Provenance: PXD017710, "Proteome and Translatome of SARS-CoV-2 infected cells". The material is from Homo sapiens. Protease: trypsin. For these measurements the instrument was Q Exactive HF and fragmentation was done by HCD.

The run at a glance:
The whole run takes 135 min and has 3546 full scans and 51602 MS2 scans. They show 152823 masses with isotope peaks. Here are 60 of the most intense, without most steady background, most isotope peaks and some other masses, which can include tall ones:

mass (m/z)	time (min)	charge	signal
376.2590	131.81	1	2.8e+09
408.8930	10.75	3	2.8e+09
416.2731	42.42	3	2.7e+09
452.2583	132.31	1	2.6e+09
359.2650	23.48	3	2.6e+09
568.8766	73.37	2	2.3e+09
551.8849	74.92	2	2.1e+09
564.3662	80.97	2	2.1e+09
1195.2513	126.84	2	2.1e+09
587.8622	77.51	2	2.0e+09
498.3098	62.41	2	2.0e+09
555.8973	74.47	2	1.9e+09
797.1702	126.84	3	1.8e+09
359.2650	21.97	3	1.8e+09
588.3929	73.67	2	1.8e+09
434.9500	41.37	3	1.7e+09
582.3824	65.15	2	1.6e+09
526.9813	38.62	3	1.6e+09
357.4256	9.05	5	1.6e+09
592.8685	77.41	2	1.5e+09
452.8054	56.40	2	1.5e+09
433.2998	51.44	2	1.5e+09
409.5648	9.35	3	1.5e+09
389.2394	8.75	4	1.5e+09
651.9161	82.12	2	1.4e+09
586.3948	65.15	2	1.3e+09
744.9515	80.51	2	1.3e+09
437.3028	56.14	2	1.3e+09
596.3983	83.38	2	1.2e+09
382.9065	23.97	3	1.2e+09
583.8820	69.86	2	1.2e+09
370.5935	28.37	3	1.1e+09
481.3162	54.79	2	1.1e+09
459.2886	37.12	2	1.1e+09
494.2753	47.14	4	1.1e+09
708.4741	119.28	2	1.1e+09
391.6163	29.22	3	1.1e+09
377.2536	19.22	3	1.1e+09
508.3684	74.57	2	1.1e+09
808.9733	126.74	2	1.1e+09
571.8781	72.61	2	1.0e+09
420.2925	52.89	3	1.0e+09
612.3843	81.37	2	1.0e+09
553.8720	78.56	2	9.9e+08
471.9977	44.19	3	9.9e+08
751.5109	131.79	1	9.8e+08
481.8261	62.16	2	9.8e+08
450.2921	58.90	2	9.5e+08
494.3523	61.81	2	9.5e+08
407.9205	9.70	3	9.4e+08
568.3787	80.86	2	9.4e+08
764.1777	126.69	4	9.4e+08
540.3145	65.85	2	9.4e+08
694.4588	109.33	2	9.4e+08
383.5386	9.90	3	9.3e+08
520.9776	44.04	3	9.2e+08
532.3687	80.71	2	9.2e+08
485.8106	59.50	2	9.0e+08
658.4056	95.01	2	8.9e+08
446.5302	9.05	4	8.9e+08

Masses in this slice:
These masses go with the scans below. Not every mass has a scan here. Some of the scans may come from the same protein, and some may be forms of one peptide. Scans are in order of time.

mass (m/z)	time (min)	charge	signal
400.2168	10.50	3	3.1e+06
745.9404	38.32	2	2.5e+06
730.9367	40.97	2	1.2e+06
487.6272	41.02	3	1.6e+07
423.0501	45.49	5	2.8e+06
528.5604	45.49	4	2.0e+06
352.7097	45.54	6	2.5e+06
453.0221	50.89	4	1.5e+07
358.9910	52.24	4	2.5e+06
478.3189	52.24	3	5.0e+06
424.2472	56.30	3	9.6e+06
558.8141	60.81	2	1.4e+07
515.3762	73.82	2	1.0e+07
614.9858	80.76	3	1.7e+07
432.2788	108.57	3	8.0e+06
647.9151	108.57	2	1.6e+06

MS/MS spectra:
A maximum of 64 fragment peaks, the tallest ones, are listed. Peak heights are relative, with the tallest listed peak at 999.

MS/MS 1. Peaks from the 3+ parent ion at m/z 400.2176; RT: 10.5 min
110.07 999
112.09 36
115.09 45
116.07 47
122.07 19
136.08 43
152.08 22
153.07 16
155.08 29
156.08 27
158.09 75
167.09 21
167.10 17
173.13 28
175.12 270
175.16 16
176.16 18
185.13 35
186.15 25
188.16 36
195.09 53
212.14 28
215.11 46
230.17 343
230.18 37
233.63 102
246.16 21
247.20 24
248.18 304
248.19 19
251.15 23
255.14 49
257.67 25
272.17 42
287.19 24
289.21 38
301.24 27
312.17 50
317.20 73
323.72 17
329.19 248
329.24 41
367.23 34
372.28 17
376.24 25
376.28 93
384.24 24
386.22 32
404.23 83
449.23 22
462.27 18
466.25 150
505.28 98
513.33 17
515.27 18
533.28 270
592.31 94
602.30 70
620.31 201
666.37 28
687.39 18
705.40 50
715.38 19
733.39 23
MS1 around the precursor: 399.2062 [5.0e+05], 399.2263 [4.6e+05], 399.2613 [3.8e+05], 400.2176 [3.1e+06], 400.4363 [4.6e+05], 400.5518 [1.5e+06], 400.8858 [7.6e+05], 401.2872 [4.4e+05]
Shortlist:
* (tmt)-SSESLHGPR	99%
From: Lys-63-specific deubiquitinase BRCC36 (BRCC3, P46736)
Fragment ions:
immonium H	110.07
immonium R-NH3	112.09
internal-GP	155.08
y1-NH3	158.09
internal-HG-CO	167.09
y1	175.12
internal-HG	195.09
whole tag	230.17
y4(2+)	233.63
internal-LH	251.15
y2-NH3	255.14
y2	272.17
a1	289.21
y3-NH3	312.17
b1	317.20
y3	329.19
a2	376.24
b2-H2O	386.22
b2	404.23
y4-NH3	449.23
y4	466.25
a3	505.28
b3-H2O	515.27
b3	533.28
a4	592.31
b4-H2O	602.30
b4	620.31
y6	666.37
a5	705.40
b5-H2O	715.38
b5	733.39

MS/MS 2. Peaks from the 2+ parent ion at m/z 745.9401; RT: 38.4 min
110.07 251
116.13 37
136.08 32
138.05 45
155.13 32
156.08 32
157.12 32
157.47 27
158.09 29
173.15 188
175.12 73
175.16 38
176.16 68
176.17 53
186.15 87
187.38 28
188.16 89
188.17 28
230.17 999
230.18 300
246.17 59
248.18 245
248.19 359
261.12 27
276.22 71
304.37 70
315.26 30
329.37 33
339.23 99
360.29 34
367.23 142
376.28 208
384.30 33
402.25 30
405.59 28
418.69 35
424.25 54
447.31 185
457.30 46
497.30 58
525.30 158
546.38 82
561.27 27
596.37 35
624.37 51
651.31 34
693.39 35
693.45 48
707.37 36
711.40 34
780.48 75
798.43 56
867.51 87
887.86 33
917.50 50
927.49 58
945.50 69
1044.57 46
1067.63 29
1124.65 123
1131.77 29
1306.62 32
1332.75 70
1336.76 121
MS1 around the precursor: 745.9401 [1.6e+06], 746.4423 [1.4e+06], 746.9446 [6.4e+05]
Shortlist:
* (tmt)-HGTVSSFVAK(tmt)	99%
From: Isoform C of Fibulin-1 (FBLN1, P23142-4)
Fragment ions:
immonium H	110.07
whole tag	230.17
a1	339.23
b1	367.23
y1	376.28
b2	424.25
y2	447.31
a3	497.30
b3	525.30
y3	546.38
a4	596.37
b4	624.37
b5-H2O	693.39
y4	693.45
b5	711.40
y5	780.48
b6	798.43
y6	867.51
a7	917.50
b7-H2O	927.49
b7	945.50
b8	1044.57
y8	1067.63
y9	1124.65

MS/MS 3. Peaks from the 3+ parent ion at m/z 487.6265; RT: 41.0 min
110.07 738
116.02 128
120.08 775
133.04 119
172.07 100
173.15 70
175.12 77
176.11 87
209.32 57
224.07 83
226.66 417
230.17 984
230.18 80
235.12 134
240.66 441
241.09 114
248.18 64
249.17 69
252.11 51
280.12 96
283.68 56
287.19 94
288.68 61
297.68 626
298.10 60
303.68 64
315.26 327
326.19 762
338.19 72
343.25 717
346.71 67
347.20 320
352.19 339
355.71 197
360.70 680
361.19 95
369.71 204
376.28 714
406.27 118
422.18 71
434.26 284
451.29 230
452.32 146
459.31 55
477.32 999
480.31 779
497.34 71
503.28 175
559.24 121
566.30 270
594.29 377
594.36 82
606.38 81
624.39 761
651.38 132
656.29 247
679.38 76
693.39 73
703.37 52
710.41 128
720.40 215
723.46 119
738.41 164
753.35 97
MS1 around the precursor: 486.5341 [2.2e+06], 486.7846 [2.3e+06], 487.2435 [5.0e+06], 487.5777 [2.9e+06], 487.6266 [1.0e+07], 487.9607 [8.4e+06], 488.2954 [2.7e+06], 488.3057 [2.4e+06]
Shortlist:
* (tmt)-IHNGSVFTK(tmt)	99%
From: Lys-63-specific deubiquitinase BRCC36 (BRCC3, P46736)
Fragment ions:
immonium H	110.07
immonium F	120.08
internal-NG	172.07
whole tag	230.17
b2(2+)	240.66
internal-HN	252.11
b3-H2O(2+)	288.68
b3(2+)	297.68
a1	315.26
b4(2+)	326.19
b1	343.25
b5-H2O(2+)	360.70
b5-NH3(2+)	361.19
b5(2+)	369.71
y1	376.28
y6(2+)	434.26
a2	452.32
y2-H2O	459.31
y2	477.32
b2	480.31
b3	594.36
y3-H2O	606.38
y3	624.39
b4	651.38
a5	710.41
b5-H2O	720.40
y4	723.46
b5	738.41
Probably co-isolated: (tmt)-GFC(cam)LPPHC(cam)SR (3+, m/z 487.24): y1 175.12, y3 422.18, y4 559.24, b3 594.29, y5 656.29, y6 753.35

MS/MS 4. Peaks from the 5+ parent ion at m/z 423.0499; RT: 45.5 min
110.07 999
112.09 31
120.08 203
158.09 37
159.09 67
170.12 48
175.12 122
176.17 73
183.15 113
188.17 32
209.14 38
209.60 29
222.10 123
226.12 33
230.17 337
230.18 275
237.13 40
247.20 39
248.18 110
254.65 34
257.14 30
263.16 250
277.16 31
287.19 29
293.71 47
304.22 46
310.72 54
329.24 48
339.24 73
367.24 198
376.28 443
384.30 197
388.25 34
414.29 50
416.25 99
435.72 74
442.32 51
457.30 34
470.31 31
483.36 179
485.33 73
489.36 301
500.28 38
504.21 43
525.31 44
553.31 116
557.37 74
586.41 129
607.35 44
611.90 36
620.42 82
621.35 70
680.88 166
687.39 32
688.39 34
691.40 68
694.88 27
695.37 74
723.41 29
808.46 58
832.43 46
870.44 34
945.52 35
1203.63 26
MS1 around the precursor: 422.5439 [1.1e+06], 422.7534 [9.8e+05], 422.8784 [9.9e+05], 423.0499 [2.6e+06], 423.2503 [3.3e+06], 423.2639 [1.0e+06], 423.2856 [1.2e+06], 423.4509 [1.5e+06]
Shortlist:
* (tmt)-WHLGHRPQFHPLK(tmt)	99%
From: N-acetylgalactosamine-6-sulfatase (GALNS, P34059)
Fragment ions:
immonium H	110.07
immonium R-NH3	112.09
immonium F	120.08
immonium W	159.09
internal-PQ	226.12
whole tag	230.17
b2(2+)	277.16
y3(2+)	293.71
y1	376.28
a1	388.25
b1	416.25
y2	489.36
b6-NH3(2+)	500.28
a2	525.31
b2	553.31
y3	586.41
b8(2+)	621.35
b9(2+)	694.88
b4	723.41

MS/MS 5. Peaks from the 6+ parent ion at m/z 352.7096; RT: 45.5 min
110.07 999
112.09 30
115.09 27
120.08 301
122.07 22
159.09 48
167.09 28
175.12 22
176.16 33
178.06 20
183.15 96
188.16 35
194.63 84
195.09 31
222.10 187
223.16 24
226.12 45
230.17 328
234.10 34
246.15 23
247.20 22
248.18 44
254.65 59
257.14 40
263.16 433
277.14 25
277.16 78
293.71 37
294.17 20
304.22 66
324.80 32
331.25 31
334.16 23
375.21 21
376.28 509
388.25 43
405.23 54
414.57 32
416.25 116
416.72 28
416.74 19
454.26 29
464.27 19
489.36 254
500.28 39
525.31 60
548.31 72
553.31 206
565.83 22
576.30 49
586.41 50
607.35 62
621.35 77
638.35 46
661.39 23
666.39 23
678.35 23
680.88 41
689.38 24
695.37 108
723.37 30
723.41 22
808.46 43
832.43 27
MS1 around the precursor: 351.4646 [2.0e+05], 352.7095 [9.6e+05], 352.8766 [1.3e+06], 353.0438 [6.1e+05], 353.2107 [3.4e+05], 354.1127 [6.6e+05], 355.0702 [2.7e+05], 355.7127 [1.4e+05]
Same neutral mass as scan 4, at another charge and at about the same time. Recurring here: that scan's b2, b2(2+), b4, b8(2+), y1, y2, y3 and y3(2+).
Shortlist:
* (tmt)-WHLGHRPQFHPLK(tmt)	99%
From: N-acetylgalactosamine-6-sulfatase (GALNS, P34059)
Fragment ions:
immonium H	110.07
immonium R-NH3	112.09
immonium F	120.08
immonium W	159.09
internal-GH-CO	167.09
internal-GH	195.09
internal-PQ	226.12
whole tag	230.17
b2(2+)	277.16
y3(2+)	293.71
internal-HR	294.17
y1	376.28
a1	388.25
b8(3+)	414.57
b1	416.25
internal-LGHR	464.27
y2	489.36
b6-NH3(2+)	500.28
a2	525.31
b2	553.31
y3	586.41
b8(2+)	621.35
b3	666.39
b4	723.41

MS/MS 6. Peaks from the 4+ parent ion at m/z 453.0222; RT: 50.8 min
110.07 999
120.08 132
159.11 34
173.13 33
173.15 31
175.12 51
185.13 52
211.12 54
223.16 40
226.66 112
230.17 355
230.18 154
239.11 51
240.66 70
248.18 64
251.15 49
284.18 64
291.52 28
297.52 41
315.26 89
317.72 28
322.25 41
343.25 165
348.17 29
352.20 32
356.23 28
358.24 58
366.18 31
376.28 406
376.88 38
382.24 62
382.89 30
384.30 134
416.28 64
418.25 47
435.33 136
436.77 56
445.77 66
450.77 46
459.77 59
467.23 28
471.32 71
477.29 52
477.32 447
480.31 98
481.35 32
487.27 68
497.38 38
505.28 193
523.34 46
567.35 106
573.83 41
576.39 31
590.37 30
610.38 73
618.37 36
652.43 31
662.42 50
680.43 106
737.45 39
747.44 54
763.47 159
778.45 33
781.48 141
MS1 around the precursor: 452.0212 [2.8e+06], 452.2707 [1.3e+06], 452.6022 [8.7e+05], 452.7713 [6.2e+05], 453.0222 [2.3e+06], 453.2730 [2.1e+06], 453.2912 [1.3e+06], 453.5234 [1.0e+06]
Shortlist:
* (tmt)-IHSLTHLDSVTK(tmt)	99%
From: Lys-63-specific deubiquitinase BRCC36 (BRCC3, P46736)
Fragment ions:
immonium H	110.07
internal-TH-CO	211.12
internal-HL-CO	223.16
whole tag	230.17
internal-TH	239.11
b2(2+)	240.66
internal-HL	251.15
b3(2+)	284.18
a1	315.26
b1	343.25
internal-LTH	352.20
internal-HLD	366.18
y1	376.28
b5-H2O(2+)	382.24
b8(3+)	382.89
b6-H2O(2+)	450.77
b6(2+)	459.77
internal-THLD	467.23
y2	477.32
b2	480.31
b3	567.35
b8(2+)	573.83
y3	576.39
a4	652.43
b4-H2O	662.42
b4	680.43
b5-H2O	763.47
y5	778.45
b5	781.48

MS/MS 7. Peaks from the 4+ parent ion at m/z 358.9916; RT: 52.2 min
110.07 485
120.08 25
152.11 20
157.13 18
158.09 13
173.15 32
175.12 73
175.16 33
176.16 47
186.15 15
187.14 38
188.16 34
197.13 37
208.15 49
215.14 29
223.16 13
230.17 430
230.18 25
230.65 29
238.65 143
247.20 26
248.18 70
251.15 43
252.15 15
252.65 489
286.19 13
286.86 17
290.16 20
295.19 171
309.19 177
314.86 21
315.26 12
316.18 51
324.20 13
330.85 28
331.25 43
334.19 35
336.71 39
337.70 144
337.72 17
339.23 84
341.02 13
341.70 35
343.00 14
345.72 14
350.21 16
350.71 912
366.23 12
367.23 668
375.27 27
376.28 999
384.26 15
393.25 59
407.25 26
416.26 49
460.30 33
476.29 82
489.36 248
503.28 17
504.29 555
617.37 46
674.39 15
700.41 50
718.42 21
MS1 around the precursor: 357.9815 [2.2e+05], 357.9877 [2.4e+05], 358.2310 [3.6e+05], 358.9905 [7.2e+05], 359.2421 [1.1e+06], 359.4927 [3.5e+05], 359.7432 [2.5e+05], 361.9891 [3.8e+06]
Shortlist:
* (tmt)-HHLTLLLK(tmt)	99%
From: Nuclear receptor-binding protein (NRBP1, Q9UHY1)
Fragment ions:
immonium H	110.07
internal-LT-CO	187.14
internal-LT-H2O	197.13
internal-LT	215.14
internal-HL-CO	223.16
whole tag	230.17
internal-HL	251.15
b2(2+)	252.65
b3(2+)	309.19
a1	339.23
b4-H2O(2+)	350.71
b1	367.23
y1	376.28
b5-H2O(2+)	407.25
b5(2+)	416.26
a2	476.29
y2	489.36
b2	504.29
b3	617.37
b4-H2O	700.41
b4	718.42

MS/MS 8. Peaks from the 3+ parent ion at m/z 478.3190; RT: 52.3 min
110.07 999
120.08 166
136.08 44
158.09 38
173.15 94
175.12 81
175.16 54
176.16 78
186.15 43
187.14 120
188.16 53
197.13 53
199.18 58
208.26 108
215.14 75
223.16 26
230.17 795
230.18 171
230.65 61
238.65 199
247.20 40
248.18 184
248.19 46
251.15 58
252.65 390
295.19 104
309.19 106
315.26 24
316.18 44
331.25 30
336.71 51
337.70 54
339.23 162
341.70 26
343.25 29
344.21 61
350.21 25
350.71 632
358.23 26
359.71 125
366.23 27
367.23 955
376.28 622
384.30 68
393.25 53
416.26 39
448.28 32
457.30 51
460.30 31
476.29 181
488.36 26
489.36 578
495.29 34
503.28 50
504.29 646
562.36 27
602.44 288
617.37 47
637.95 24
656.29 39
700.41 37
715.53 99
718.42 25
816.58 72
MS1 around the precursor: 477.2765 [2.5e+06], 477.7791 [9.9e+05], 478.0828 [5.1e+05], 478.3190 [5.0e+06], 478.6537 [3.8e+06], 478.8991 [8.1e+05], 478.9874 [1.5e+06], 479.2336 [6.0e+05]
Same neutral mass as scan 7, in a different charge state and at about the same time. Shared peaks include that scan's b2, b2(2+), b3, b3(2+), b4, b5(2+), y1 and y2.
Shortlist:
* (tmt)-HHLTLLLK(tmt)	99%
From: Nuclear receptor-binding protein (NRBP1, Q9UHY1)
Fragment ions:
immonium H	110.07
internal-LT-CO	187.14
internal-LT-H2O	197.13
internal-LT	215.14
internal-HL-CO	223.16
whole tag	230.17
internal-HL	251.15
b2(2+)	252.65
b3(2+)	309.19
a1	339.23
b4-H2O(2+)	350.71
b4(2+)	359.71
b1	367.23
y1	376.28
b5(2+)	416.26
a2	476.29
y2	489.36
b2	504.29
y3	602.44
b3	617.37
b4-H2O	700.41
y4	715.53
b4	718.42
y5	816.58

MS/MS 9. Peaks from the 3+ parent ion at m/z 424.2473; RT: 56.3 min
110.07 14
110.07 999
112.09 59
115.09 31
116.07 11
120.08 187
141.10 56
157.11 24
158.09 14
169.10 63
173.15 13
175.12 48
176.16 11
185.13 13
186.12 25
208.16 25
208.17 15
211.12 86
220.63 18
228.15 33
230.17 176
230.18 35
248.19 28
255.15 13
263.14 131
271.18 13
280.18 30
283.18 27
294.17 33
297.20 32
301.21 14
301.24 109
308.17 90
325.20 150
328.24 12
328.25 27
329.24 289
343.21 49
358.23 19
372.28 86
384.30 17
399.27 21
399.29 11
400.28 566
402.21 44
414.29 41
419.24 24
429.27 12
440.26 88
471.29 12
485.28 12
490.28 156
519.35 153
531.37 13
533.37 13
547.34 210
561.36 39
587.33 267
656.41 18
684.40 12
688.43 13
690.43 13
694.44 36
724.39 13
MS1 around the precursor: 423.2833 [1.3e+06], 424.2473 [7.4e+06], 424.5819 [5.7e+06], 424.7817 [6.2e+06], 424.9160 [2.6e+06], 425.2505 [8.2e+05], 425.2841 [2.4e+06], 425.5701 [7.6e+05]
Shortlist:
* (tmt)-VAFHPARPF	99%
From: Ribosome biogenesis protein BOP1 (BOP1, Q14137)
Fragment ions:
immonium H	110.07
immonium R-NH3	112.09
immonium F	120.08
internal-PA-CO	141.10
internal-PA	169.10
internal-AR	228.15
whole tag	230.17
y2	263.14
y5(2+)	294.17
a1	301.24
internal-PAR	325.20
b1	329.24
a2	372.28
b2	400.28
y3-NH3	402.21
y3	419.24
y4	490.28
a3	519.35
b3	547.34
y5	587.33
a4	656.41
b4	684.40
y6	724.39

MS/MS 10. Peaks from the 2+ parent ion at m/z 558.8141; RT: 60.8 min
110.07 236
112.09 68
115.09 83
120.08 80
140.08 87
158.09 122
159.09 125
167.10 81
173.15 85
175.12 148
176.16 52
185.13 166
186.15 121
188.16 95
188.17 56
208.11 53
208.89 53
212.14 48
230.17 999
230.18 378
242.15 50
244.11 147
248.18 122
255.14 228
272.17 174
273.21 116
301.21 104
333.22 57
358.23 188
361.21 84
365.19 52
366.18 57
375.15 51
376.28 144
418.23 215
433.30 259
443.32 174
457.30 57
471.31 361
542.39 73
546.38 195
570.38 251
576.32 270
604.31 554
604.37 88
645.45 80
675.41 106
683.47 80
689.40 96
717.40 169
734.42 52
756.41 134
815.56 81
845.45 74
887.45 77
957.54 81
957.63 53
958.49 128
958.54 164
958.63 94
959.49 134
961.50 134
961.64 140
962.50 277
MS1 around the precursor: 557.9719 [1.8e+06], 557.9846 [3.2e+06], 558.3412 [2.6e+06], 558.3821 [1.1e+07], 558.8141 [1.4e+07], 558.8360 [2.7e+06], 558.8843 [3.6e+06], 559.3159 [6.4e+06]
Shortlist:
* (tmt)-MGWIQPR	99%
From: Ribosome biogenesis protein BOP1 (BOP1, Q14137)
Fragment ions:
immonium R-NH3	112.09
y1-NH3	158.09
immonium W	159.09
y1	175.12
whole tag	230.17
y2-NH3	255.14
y2	272.17
a1	333.22
b1	361.21
b2	418.23
a3	576.32
b3	604.31
a4	689.40
b4	717.40
y6	756.41
b5	845.45
Probably co-isolated: (tmt)-AGLVIGK(tmt) (2+, m/z 558.38): b2 358.23, y1 376.28, y2 433.30, b3 471.31, y3 546.38, b4 570.38, y4 645.45, b5 683.47, y6 815.56

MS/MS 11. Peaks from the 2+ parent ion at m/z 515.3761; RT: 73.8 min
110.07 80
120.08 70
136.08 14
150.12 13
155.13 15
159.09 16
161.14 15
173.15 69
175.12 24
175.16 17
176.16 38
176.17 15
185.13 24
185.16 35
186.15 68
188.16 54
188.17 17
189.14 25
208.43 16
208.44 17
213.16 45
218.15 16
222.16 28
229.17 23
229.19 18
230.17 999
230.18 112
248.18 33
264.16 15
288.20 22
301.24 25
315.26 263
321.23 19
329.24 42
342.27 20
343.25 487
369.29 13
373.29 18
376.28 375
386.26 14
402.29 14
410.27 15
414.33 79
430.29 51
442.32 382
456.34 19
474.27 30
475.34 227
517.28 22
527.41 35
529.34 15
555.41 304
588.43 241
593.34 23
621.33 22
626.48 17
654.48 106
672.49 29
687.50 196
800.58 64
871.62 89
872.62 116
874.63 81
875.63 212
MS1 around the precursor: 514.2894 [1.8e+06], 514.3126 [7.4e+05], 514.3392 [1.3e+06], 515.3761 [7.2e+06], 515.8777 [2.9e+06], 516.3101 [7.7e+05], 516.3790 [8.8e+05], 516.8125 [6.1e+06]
Shortlist: unknown

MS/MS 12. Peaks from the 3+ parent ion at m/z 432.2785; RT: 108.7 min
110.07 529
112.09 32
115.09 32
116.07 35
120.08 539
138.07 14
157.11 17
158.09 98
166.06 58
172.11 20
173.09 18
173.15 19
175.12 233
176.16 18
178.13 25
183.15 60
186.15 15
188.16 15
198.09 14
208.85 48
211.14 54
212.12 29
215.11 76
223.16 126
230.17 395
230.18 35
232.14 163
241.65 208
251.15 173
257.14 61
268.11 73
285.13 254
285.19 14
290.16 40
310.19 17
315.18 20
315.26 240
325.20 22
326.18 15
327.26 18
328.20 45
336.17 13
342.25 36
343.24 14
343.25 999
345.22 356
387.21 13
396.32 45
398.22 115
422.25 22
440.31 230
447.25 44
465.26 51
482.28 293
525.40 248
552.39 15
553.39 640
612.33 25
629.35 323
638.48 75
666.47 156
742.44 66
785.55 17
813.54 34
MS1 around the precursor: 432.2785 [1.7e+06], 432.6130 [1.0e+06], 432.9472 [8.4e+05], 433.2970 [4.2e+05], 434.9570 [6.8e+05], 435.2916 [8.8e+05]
Shortlist:
* (tmt)-LPLIFHLGR	99%
From: N-acetylgalactosamine-6-sulfatase (GALNS, P34059)
Fragment ions:
immonium H	110.07
immonium R-NH3	112.09
immonium F	120.08
y1-H2O	157.11
y1-NH3	158.09
y1	175.12
internal-PL-CO	183.15
internal-PL	211.14
y2-NH3	215.11
internal-HL-CO	223.16
whole tag	230.17
y2	232.14
y4(2+)	241.65
internal-HL	251.15
internal-FH-CO	257.14
internal-FH	285.13
y5(2+)	315.18
a1	315.26
y3-NH3	328.20
b1	343.25
y3	345.22
internal-IFH	398.22
b2	440.31
y4-NH3	465.26
y4	482.28
a3	525.40
b3	553.39
y5-NH3	612.33
y5	629.35
a4	638.48
b4	666.47
y6	742.44
a5	785.55
b5	813.54

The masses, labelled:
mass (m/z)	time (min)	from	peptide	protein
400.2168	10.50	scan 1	(tmt)-SSESLHGPR	BRCC3
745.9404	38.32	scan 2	(tmt)-HGTVSSFVAK(tmt)	FBLN1
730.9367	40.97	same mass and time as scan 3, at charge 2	(tmt)-IHNGSVFTK(tmt)	BRCC3
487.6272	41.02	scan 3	(tmt)-IHNGSVFTK(tmt)	BRCC3
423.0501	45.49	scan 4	(tmt)-WHLGHRPQFHPLK(tmt)	GALNS
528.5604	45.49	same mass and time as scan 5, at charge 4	(tmt)-WHLGHRPQFHPLK(tmt)	GALNS
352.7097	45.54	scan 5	(tmt)-WHLGHRPQFHPLK(tmt)	GALNS
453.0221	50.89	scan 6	(tmt)-IHSLTHLDSVTK(tmt)	BRCC3
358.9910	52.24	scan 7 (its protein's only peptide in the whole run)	(tmt)-HHLTLLLK(tmt)	NRBP1 (rests on one peptide)
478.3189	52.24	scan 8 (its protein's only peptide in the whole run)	(tmt)-HHLTLLLK(tmt)	NRBP1 (rests on one peptide)
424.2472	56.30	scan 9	(tmt)-VAFHPARPF	BOP1
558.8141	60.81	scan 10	(tmt)-MGWIQPR	BOP1
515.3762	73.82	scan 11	unknown	-
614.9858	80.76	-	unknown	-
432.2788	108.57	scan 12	(tmt)-LPLIFHLGR	GALNS
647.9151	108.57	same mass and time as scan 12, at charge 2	(tmt)-LPLIFHLGR	GALNS

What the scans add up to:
- Scans 1, 3 and 6: 3 peptides of Lys-63-specific deubiquitinase BRCC36 (BRCC3, P46736). These scans cover residues 181-189 and 250-270 of its 316 residues.
- Scans 4, 5 and 12: 2 peptides of N-acetylgalactosamine-6-sulfatase (GALNS, P34059). These scans cover residues 141-153 and 438-446 of its 522 residues.
- Scans 9 and 10: 2 peptides of Ribosome biogenesis protein BOP1 (BOP1, Q14137). These scans cover residues 265-271 and 585-593 of its 746 residues.